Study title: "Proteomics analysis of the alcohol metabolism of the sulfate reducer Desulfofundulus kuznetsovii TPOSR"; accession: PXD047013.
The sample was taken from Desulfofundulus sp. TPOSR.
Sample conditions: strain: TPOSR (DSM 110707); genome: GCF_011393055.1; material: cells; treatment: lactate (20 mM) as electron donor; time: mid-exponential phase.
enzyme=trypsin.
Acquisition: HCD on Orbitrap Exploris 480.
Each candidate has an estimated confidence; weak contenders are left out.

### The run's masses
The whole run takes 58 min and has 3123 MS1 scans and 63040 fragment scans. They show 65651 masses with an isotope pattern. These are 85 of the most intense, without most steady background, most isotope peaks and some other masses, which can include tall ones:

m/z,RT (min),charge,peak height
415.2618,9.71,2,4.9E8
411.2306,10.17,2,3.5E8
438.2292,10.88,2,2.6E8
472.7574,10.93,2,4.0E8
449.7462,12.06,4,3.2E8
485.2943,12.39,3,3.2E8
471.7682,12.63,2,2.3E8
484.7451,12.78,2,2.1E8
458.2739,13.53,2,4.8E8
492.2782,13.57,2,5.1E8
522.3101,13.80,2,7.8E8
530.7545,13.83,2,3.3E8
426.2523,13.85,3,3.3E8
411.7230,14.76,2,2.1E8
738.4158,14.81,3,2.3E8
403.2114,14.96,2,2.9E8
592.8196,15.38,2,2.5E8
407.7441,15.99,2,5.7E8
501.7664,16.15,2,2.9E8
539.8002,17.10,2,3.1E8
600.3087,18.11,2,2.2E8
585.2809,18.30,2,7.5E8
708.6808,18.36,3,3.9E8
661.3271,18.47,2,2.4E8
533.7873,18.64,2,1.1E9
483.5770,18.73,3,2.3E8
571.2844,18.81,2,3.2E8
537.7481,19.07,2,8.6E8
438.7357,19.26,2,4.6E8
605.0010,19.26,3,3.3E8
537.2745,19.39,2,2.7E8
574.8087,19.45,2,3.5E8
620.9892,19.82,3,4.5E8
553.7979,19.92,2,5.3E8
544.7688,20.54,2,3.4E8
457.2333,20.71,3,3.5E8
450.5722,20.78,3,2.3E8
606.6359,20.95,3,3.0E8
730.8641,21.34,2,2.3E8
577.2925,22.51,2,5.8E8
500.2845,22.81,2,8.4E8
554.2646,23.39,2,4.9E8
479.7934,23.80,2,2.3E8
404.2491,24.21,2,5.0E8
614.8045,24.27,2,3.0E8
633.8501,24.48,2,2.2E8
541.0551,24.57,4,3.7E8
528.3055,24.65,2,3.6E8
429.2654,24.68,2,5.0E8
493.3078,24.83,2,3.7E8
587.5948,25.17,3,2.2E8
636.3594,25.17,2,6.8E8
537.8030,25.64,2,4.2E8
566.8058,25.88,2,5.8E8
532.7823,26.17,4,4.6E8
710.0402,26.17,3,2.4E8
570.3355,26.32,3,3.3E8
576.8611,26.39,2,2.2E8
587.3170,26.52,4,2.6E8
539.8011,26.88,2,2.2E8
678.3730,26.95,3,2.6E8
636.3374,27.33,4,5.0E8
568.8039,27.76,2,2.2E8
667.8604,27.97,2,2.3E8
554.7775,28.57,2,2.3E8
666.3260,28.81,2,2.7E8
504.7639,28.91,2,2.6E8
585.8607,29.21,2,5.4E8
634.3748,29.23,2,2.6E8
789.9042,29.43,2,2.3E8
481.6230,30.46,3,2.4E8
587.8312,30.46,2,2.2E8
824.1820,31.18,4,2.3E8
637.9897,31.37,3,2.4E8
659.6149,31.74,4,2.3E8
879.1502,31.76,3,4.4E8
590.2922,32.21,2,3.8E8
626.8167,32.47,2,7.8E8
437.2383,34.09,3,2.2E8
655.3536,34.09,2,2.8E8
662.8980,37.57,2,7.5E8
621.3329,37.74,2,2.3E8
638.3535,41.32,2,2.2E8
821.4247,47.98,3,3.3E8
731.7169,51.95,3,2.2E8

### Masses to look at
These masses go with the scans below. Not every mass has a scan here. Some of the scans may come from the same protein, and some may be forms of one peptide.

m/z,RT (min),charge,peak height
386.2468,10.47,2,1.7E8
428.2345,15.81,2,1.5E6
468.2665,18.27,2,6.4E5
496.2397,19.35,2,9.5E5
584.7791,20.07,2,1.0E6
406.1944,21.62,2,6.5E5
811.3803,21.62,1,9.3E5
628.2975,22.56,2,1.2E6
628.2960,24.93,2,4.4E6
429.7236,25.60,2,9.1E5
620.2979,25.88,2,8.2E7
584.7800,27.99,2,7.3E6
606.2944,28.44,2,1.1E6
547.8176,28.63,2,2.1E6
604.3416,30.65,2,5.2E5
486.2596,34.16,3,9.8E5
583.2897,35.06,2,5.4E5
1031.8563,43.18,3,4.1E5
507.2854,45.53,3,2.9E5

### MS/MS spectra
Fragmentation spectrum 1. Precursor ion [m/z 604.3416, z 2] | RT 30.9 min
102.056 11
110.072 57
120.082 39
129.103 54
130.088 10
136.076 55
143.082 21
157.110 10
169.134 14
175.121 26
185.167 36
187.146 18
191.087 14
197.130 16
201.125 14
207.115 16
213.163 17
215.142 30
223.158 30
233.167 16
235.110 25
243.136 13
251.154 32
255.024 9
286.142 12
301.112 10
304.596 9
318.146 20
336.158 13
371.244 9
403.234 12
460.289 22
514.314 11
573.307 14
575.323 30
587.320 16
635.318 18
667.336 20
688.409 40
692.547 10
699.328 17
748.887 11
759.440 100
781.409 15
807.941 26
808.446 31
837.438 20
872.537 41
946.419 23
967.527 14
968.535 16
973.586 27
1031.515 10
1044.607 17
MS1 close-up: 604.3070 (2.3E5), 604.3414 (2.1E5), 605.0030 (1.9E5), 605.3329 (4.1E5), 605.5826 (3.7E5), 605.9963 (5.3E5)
Best hit: YATIAIDIATR [almost certain]
Protein: Regulatory protein, gntR family (SAMN02745219_02865, A0A1M6KF79, Desulfofundulus thermosubterraneus)
Assigned peaks:
136.076 → Y immonium
157.110 → y1-H2O
175.121 → y1
207.115 → a2
235.110 → b2
318.146 → b3-H2O
336.158 → b3
460.289 → y4
575.323 → y5
688.409 → y6
759.440 → y7
872.537 → y8
973.586 → y9
1044.607 → y10

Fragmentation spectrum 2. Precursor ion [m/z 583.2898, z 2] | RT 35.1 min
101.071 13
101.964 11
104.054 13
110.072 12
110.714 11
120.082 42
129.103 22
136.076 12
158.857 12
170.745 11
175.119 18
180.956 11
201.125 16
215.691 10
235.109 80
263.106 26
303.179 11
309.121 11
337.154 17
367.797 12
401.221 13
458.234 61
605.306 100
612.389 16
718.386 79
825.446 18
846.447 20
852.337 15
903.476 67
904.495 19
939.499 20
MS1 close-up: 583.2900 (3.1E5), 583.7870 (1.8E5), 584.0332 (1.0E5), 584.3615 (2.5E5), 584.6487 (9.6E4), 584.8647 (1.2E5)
Best hit: DFGQLFGPER [almost certain]
Protein: DEAD/DEAH box helicase (SAMN02745219_00269, A0A1M6B103, Desulfofundulus thermosubterraneus)
Assigned peaks:
101.071 → Q immonium
120.082 → F immonium
175.119 → y1
235.109 → a2
263.106 → b2
401.221 → y3
458.234 → y4
605.306 → y5
718.386 → y6
846.447 → y7
903.476 → y8

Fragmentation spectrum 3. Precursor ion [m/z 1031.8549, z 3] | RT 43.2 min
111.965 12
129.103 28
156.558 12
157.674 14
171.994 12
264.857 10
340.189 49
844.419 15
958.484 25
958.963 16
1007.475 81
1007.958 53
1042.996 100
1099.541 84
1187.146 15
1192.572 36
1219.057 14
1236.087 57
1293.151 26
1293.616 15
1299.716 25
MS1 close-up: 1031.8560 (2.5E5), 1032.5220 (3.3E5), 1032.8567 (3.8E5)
Best hit: AVPLEISWIAPGGDVLDEEEAREEIAER [highly likely]
Protein: DEAD/DEAH box helicase (SAMN02745219_00269, A0A1M6B103, Desulfofundulus thermosubterraneus)
Assigned peaks:
340.189 → internal PLE
844.419 → y14²⁺
958.963 → y17²⁺
1007.475 → y18²⁺
1042.996 → y19²⁺
1099.541 → y20²⁺
1192.572 → y21²⁺
1236.087 → y22²⁺

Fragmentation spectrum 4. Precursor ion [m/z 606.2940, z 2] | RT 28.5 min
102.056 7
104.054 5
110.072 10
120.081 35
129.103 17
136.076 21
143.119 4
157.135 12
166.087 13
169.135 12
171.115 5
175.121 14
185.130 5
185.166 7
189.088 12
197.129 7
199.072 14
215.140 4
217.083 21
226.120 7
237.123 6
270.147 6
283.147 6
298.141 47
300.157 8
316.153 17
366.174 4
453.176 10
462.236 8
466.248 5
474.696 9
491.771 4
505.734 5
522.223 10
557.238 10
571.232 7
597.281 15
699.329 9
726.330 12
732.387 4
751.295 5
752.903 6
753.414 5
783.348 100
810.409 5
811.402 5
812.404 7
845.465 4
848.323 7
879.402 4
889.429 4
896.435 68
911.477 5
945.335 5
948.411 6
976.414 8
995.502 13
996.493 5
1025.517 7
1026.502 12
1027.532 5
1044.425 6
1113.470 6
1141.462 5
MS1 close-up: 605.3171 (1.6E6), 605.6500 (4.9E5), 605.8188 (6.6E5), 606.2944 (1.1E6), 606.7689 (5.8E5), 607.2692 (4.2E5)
Best hit: DTVLGEMYQR [almost certain]
Protein: Radical SAM core domain-containing protein (SAMN02745219_02211, A0A1M6I5S7, Desulfofundulus thermosubterraneus)
Assigned peaks:
102.056 → E immonium
104.054 → M immonium
136.076 → Y immonium
143.119 → internal LG-CO
171.115 → internal LG
175.121 → y1
189.088 → a2
199.072 → b2-H2O
217.083 → b2
298.141 → b3-H2O
300.157 → internal LGE
316.153 → b3
466.248 → y3
597.281 → y4
726.330 → y5
783.348 → y6
879.402 → y7-NH3
896.435 → y7
995.502 → y8

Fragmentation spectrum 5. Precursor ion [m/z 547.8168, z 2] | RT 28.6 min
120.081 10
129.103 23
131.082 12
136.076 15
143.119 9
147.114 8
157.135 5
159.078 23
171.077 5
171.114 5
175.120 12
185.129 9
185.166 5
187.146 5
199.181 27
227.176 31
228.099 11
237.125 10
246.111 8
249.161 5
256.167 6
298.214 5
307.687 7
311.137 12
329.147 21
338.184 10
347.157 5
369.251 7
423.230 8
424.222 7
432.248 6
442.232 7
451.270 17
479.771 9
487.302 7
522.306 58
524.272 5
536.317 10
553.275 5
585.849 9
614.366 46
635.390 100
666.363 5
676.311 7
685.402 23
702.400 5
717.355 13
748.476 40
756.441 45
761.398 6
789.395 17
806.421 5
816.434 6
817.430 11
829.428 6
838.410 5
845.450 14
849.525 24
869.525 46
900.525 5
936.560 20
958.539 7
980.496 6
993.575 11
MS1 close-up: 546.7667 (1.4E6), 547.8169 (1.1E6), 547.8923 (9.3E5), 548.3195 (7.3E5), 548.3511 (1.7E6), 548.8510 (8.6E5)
Best hit: TGSTILAIYR [almost certain]
Protein: Regulatory protein, gntR family (SAMN02745219_02865, A0A1M6KF79, Desulfofundulus thermosubterraneus)
Assigned peaks:
131.082 → a2
136.076 → Y immonium
157.135 → internal LA-CO
159.078 → b2
175.120 → y1
185.129 → internal LA
199.181 → internal IL-CO
227.176 → internal IL
228.099 → b3-H2O
246.111 → b3
298.214 → internal ILA
329.147 → b4-H2O
338.184 → y2
347.157 → b4
442.232 → b5-H2O
451.270 → y3
522.306 → y4
635.390 → y5
748.476 → y6
849.525 → y7
936.560 → y8
993.575 → y9
Further peaks fit a co-eluting peptide: RPDGSYIKFDENAAVIIKDDKSPR [z=5] - y4 487.302, b6 676.311, y6 717.355, b7 789.395, y7 845.450, y8 958.539

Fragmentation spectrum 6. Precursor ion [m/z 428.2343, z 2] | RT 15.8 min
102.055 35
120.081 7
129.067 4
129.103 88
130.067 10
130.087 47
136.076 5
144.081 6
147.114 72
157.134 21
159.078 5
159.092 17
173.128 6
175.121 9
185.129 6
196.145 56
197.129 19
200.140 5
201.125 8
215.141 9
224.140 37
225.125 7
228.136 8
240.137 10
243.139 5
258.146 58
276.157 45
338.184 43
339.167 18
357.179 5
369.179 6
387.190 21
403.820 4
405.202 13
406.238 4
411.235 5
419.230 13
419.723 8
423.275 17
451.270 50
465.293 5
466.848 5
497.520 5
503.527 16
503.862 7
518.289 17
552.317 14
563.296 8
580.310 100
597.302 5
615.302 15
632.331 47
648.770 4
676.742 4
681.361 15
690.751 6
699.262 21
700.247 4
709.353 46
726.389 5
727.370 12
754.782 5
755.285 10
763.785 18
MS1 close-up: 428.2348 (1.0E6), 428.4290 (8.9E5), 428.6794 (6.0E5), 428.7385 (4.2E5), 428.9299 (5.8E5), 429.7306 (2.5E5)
Best hit: IHSIEEK [about even]; LHSLEEK [less likely]
Assigned peaks, assuming the first:
102.055 → E immonium
129.103 → y1-H2O
130.087 → y1-NH3
147.114 → y1
173.128 → internal SI-CO
201.125 → internal SI
258.146 → y2-H2O
276.157 → y2
338.184 → b3
387.190 → y3-H2O
405.202 → y3
419.230 → prec-H2O²⁺
419.723 → prec-NH3²⁺
423.275 → a4
451.270 → b4
518.289 → y4
552.317 → a5
580.310 → b5
681.361 → a6
709.353 → b6

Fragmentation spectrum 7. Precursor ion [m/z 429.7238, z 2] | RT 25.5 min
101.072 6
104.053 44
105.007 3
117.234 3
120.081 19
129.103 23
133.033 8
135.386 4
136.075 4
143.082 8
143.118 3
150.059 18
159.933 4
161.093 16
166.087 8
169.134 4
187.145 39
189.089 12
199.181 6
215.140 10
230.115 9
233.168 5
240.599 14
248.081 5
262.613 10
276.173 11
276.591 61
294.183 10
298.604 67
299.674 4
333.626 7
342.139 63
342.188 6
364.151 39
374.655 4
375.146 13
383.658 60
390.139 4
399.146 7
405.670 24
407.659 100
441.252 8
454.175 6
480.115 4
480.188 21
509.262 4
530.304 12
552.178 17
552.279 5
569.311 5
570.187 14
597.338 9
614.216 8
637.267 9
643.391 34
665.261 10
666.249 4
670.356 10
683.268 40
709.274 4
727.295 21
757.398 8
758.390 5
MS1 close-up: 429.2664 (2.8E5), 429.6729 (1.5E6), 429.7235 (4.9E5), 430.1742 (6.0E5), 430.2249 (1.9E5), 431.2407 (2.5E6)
Best hit: TSTQFKF [highly likely]
Protein: Dissimilatory sulfite reductase beta subunit (SAMN02745219_00873, A0A1M6DA33, Desulfofundulus thermosubterraneus)
Assigned peaks:
101.072 → Q immonium
120.081 → F immonium
161.093 → a2
166.087 → y1
189.089 → b2
276.173 → y2-H2O
294.183 → y2
441.252 → y3
552.279 → y4-NH3
569.311 → y4
670.356 → y5
757.398 → y6

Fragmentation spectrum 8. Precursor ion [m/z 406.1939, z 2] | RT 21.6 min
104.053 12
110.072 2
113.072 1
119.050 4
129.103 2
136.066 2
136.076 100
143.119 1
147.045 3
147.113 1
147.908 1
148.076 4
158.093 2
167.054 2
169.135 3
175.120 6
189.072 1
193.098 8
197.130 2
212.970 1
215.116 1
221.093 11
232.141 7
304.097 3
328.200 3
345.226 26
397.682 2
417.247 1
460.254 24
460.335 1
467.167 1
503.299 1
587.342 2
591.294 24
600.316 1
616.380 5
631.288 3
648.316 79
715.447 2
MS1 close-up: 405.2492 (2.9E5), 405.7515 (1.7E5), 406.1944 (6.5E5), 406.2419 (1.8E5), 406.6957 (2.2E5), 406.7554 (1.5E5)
Best hit: YGMDIGR [almost certain]
Protein: Nucleoside diphosphate kinase (ndk, A0A1M6DXY8, Desulfofundulus thermosubterraneus)
Assigned peaks:
104.053 → M immonium
136.076 → Y immonium
158.093 → y1-NH3
175.120 → y1
189.072 → internal GM
193.098 → a2
215.116 → y2-NH3
221.093 → b2
232.141 → y2
304.097 → internal GMD
328.200 → y3-NH3
345.226 → y3
397.682 → prec-NH3²⁺
460.254 → y4
591.294 → y5
631.288 → y6-NH3
648.316 → y6

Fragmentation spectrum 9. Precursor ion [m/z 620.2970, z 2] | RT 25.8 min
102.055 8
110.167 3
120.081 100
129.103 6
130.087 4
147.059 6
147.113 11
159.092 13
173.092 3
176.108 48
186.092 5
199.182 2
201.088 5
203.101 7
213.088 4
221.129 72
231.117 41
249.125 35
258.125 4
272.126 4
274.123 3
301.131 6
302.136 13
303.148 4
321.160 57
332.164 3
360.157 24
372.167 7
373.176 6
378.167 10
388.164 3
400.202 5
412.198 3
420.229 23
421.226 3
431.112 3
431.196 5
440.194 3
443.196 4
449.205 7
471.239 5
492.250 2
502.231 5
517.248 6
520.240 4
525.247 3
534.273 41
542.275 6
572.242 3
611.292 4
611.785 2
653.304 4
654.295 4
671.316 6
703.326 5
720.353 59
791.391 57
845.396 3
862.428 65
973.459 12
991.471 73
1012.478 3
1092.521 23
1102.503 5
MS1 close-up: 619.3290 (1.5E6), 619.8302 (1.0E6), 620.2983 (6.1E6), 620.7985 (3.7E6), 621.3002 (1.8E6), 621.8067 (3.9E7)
Best hit: FTEAAWNVC[+71.0371]K [almost certain]
Protein: Dissimilatory sulfite reductase beta subunit (SAMN02745219_00873, A0A1M6DA33, Desulfofundulus thermosubterraneus)
Assigned peaks:
102.055 → E immonium
120.081 → F immonium
129.103 → y1-H2O
130.087 → y1-NH3
147.113 → y1
159.092 → W immonium
173.092 → internal EA-CO
201.088 → internal EA
221.129 → a2
231.117 → b2-H2O
249.125 → b2
258.125 → internal AW
272.126 → internal EAA
274.123 → internal VC[+71.0371]
301.131 → internal WN
302.136 → internal TEA
303.148 → y2-H2O
321.160 → y2
360.157 → b3-H2O
372.167 → internal AWN
373.176 → internal TEAA
378.167 → b3
388.164 → internal NVC[+71.0371]
400.202 → internal WNV
420.229 → y3
431.196 → b4-H2O
449.205 → b4
471.239 → internal AWNV
492.250 → a5
502.231 → b5-H2O
517.248 → y4-NH3
520.240 → b5
534.273 → y4
611.292 → prec-H2O²⁺
611.785 → prec-NH3²⁺
703.326 → y5-NH3
720.353 → y5
791.391 → y6
845.396 → y7-NH3
862.428 → y7
973.459 → y8-H2O
991.471 → y8
1092.521 → y9

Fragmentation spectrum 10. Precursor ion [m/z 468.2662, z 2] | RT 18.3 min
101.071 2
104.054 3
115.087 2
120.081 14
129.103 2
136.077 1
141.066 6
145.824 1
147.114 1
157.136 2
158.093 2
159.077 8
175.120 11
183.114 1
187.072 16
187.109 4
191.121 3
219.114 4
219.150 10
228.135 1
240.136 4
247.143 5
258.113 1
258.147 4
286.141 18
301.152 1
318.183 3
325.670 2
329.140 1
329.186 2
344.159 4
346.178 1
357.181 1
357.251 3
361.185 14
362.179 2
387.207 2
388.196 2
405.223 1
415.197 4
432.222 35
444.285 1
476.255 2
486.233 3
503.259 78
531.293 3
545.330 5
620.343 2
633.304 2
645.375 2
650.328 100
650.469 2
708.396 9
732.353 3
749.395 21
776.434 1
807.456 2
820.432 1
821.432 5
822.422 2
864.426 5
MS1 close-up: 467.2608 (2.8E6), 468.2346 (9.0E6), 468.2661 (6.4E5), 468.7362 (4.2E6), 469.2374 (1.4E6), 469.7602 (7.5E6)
Best hit: GAVYTSPIK [highly likely]
Protein: DEAD/DEAH box helicase (SAMN02745219_00269, A0A1M6B103, Desulfofundulus thermosubterraneus)
Assigned peaks:
101.071 → a2
129.103 → y1-H2O
136.077 → Y immonium
147.114 → y1
228.135 → b3
357.251 → y3
444.285 → y4
545.330 → y5
708.396 → y6
807.456 → y7

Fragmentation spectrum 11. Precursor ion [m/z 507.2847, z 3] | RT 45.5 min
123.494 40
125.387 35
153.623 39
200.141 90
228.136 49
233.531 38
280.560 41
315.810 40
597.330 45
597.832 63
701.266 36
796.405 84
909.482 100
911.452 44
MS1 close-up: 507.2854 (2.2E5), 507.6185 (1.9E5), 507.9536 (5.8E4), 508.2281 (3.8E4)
Best hit: NLVGNIIAC[+71.0371]FEKK [highly likely]
Protein: Nucleoside diphosphate kinase (ndk, A0A1M6DXY8, Desulfofundulus thermosubterraneus)
Assigned peaks:
200.141 → a2
228.136 → b2
597.330 → y10²⁺
597.832 → y10²⁺ 13C
796.405 → y6
909.482 → y7

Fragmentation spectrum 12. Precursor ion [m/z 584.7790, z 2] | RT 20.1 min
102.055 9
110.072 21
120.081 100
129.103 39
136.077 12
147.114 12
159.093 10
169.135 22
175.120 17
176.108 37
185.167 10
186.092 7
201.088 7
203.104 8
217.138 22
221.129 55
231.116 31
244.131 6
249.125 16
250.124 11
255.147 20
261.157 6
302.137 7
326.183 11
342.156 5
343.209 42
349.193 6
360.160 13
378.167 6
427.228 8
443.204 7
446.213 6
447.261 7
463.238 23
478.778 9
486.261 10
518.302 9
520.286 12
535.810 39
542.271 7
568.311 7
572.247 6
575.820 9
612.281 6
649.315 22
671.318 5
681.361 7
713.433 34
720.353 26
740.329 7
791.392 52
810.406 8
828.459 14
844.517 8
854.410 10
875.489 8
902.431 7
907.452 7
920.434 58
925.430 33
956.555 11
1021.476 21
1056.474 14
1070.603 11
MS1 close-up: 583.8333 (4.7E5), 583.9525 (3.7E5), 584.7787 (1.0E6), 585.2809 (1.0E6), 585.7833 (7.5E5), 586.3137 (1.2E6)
Against scan 9, this peptide measures about 71.04 Da lighter. The peaks in common include that scan's b2, b3 and y1. Moved by the same mass: scan 9's y2 to 250.124, y3 to 349.193, y4 to 463.238, y5 to 649.315, y6 to 720.353.
Best hit: FTEAAWNVCK [almost certain]
Protein: Dissimilatory sulfite reductase beta subunit (SAMN02745219_00873, A0A1M6DA33, Desulfofundulus thermosubterraneus)
Assigned peaks:
102.055 → E immonium
120.081 → F immonium
129.103 → y1-H2O
147.114 → y1
159.093 → W immonium
201.088 → internal EA
221.129 → a2
231.116 → b2-H2O
249.125 → b2
250.124 → y2
302.137 → internal TEA
349.193 → y3
360.160 → b3-H2O
378.167 → b3
443.204 → internal AAWN
446.213 → y4-NH3
463.238 → y4
649.315 → y5
720.353 → y6
791.392 → y7
902.431 → y8-H2O
920.434 → y8
1021.476 → y9

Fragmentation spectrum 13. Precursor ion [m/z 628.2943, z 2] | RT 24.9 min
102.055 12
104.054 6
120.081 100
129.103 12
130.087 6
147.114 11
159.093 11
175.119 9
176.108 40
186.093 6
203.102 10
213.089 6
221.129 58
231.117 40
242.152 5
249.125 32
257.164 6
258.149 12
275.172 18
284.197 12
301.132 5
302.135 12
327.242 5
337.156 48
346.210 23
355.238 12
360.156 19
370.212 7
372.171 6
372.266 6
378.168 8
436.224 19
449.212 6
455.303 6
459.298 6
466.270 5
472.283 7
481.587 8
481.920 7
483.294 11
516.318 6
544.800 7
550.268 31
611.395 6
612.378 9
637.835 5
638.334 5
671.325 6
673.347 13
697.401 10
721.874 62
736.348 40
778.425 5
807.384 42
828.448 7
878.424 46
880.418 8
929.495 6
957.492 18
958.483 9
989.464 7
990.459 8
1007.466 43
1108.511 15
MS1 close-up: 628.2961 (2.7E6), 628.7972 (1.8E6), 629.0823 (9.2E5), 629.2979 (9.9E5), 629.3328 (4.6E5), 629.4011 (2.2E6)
Best hit: unidentified

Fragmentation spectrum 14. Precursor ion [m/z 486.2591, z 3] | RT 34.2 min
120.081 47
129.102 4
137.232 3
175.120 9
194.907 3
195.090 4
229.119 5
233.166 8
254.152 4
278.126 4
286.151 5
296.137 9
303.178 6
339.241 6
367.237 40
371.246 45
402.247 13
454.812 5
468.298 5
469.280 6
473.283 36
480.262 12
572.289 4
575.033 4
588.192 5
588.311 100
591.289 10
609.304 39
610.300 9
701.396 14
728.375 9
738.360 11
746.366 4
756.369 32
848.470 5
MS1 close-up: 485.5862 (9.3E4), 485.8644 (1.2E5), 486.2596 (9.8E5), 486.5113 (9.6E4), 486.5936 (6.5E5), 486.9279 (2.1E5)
Best hit: GHTLAEFIDAVQR [highly likely]; GHTLAEFLDAVQR [less likely]
Protein: Radical SAM core domain-containing protein (SAMN02745219_02211, A0A1M6I5S7, Desulfofundulus thermosubterraneus)
Assigned peaks, assuming the first:
120.081 → F immonium
175.120 → y1
195.090 → b2
229.119 → internal ID
278.126 → b3-H2O
286.151 → y2-NH3
296.137 → b3
303.178 → y2
402.247 → y3
473.283 → y4
480.262 → b5
588.311 → y5
591.289 → b6-H2O
609.304 → b6
701.396 → y6
728.375 → a7
738.360 → b7-H2O
756.369 → b7
848.470 → y7

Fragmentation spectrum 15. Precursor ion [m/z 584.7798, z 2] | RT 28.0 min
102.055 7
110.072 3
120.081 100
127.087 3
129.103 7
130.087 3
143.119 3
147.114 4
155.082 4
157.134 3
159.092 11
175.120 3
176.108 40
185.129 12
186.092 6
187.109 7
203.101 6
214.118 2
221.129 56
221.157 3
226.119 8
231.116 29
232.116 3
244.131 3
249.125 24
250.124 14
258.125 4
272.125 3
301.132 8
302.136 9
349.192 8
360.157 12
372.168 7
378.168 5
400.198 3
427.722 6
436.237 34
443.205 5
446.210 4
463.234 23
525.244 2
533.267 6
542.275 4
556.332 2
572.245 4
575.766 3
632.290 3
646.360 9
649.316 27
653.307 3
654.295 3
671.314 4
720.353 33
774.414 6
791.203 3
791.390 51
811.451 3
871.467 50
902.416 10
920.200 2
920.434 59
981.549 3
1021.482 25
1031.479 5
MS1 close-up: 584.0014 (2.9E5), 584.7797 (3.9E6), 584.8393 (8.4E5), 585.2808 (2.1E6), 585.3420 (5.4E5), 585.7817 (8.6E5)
The same precursor as scan 12, but 8 min later. Shared peaks include that scan's y2, y3, y4, y5, y6, y7, y8 and y9.
Best hit: FTEAAWNVCK [almost certain]
Protein: Dissimilatory sulfite reductase beta subunit (SAMN02745219_00873, A0A1M6DA33, Desulfofundulus thermosubterraneus)
Assigned peaks:
102.055 → E immonium
120.081 → F immonium
129.103 → y1-H2O
130.087 → y1-NH3
147.114 → y1
159.092 → W immonium
214.118 → internal NV
221.129 → a2
231.116 → b2-H2O
249.125 → b2
250.124 → y2
258.125 → internal AW
272.125 → internal EAA
301.132 → internal WN
302.136 → internal TEA
349.192 → y3
360.157 → b3-H2O
372.168 → internal AWN
378.168 → b3
400.198 → internal WNV
443.205 → internal AAWN
446.210 → y4-NH3
463.234 → y4
632.290 → y5-NH3
649.316 → y5
720.353 → y6
791.390 → y7
902.416 → b8-NH3
920.434 → y8
1021.482 → y9

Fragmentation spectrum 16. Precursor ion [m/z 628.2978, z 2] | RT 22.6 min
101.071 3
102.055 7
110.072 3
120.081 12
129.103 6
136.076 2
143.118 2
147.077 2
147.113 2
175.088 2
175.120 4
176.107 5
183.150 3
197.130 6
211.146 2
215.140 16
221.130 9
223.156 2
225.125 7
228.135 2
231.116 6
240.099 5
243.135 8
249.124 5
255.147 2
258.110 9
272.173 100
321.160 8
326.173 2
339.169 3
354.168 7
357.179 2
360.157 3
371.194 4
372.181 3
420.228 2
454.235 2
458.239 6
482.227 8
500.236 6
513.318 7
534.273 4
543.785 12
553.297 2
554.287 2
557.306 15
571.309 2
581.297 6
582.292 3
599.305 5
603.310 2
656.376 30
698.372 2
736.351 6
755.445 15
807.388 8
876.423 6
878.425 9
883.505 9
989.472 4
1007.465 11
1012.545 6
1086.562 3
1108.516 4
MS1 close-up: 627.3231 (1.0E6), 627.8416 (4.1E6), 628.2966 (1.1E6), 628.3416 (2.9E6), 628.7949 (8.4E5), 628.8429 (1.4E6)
Compared with scan 9, this peptide measures about 16.00 Da heavier. The peaks in common include scan 9's b2, y1, y2, y3 and y4. Shifted by that mass: that scan's y5 to 736.351, y6 to 807.388, y7 to 878.425, y8 to 1007.465, y9 to 1108.516.
Best hit: FTEAAW[+15.9949]NVC[+71.0371]K [highly likely]
Protein: Dissimilatory sulfite reductase beta subunit (SAMN02745219_00873, A0A1M6DA33, Desulfofundulus thermosubterraneus)
Assigned peaks:
102.055 → E immonium
120.081 → F immonium
129.103 → y1-H2O
147.113 → y1
221.130 → a2
231.116 → b2-H2O
249.124 → b2
321.160 → y2
360.157 → b3-H2O
420.228 → y3
534.273 → y4
736.351 → y5
807.388 → y6
878.425 → y7
1007.465 → y8
1108.516 → y9

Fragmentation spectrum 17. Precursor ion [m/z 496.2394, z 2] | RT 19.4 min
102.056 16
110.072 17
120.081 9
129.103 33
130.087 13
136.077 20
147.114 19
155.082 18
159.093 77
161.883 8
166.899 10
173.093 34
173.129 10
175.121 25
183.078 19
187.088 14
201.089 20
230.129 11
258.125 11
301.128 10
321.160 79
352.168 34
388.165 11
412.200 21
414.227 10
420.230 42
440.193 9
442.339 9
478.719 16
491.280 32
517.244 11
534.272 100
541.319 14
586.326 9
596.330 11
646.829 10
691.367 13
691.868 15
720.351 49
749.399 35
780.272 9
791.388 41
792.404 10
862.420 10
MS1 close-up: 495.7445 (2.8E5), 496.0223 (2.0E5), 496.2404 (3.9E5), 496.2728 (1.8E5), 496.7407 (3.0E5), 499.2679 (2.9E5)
Relative to scan 9, this peptide measures about 248.12 Da lighter. Shared peaks include scan 9's y1, y2, y3, y4, y5, y6 and y7. Shifted by that mass: that scan's b4 to 201.089 (b2 here).
Best hit: EAAWNVC[+71.0371]K [almost certain]
Protein: Dissimilatory sulfite reductase beta subunit (SAMN02745219_00873, A0A1M6DA33, Desulfofundulus thermosubterraneus)
Assigned peaks:
102.056 → a1
129.103 → y1-H2O
130.087 → y1-NH3
147.114 → y1
159.093 → W immonium
173.093 → a2
183.078 → b2-H2O
201.089 → b2
230.129 → internal AW-CO
258.125 → internal AW
301.128 → internal WN
321.160 → y2
352.168 → y5-NH3²⁺
388.165 → internal NVC[+71.0371]
420.230 → y3
440.193 → b4-H2O
517.244 → y4-NH3
534.272 → y4
720.351 → y5
791.388 → y6
862.420 → y7

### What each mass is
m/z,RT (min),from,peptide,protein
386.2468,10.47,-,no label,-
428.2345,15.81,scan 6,IHSIEEK (uncertain),-
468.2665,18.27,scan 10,GAVYTSPIK,DEAD/DEAH box helicase (A0A1M6B103)
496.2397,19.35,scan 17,EAAWNVC[+71.0371]K,Dissimilatory sulfite reductase beta subunit (A0A1M6DA33)
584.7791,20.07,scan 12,FTEAAWNVCK,Dissimilatory sulfite reductase beta subunit (A0A1M6DA33)
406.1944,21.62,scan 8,YGMDIGR,ndk
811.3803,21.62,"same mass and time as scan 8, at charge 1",YGMDIGR,ndk
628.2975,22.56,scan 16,FTEAAW[+15.9949]NVC[+71.0371]K,Dissimilatory sulfite reductase beta subunit (A0A1M6DA33)
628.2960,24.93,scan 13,no label,-
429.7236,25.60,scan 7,TSTQFKF,Dissimilatory sulfite reductase beta subunit (A0A1M6DA33)
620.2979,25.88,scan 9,FTEAAWNVC[+71.0371]K,Dissimilatory sulfite reductase beta subunit (A0A1M6DA33)
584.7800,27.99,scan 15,FTEAAWNVCK,Dissimilatory sulfite reductase beta subunit (A0A1M6DA33)
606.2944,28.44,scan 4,DTVLGEMYQR,Radical SAM core domain-containing protein (A0A1M6I5S7)
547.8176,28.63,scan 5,TGSTILAIYR,"Regulatory protein, gntR family (A0A1M6KF79)"
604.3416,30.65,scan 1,YATIAIDIATR,"Regulatory protein, gntR family (A0A1M6KF79)"
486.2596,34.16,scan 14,GHTLAEFIDAVQR,Radical SAM core domain-containing protein (A0A1M6I5S7)
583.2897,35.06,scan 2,DFGQLFGPER,DEAD/DEAH box helicase (A0A1M6B103)
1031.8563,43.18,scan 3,AVPLEISWIAPGGDVLDEEEAREEIAER,DEAD/DEAH box helicase (A0A1M6B103)
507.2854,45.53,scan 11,NLVGNIIAC[+71.0371]FEKK,ndk

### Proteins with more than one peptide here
- Scans 1 and 5: 2 peptides of Regulatory protein, gntR family (SAMN02745219_02865, A0A1M6KF79, Desulfofundulus thermosubterraneus). These scans cover residues 12-22 and 160-169 of its 212 residues.
- Scans 2, 3 and 10: 3 peptides of DEAD/DEAH box helicase (SAMN02745219_00269, A0A1M6B103, Desulfofundulus thermosubterraneus). These scans cover residues 92-100, 109-118 and 223-250 of its 274 residues.
- Scans 4 and 14: 2 peptides of Radical SAM core domain-containing protein (SAMN02745219_02211, A0A1M6I5S7, Desulfofundulus thermosubterraneus). These scans cover residues 166-178 and 227-236 of its 324 residues.
- Scans 7, 9, 12, 15, 16 and 17: 3 peptides of Dissimilatory sulfite reductase beta subunit (SAMN02745219_00873, A0A1M6DA33, Desulfofundulus thermosubterraneus). These scans cover residues 374-389 of its 395 residues.
- Scans 8 and 11: 2 peptides of Nucleoside diphosphate kinase (ndk, A0A1M6DXY8, Desulfofundulus thermosubterraneus). These scans cover residues 16-28 and 105-111 of its 149 residues.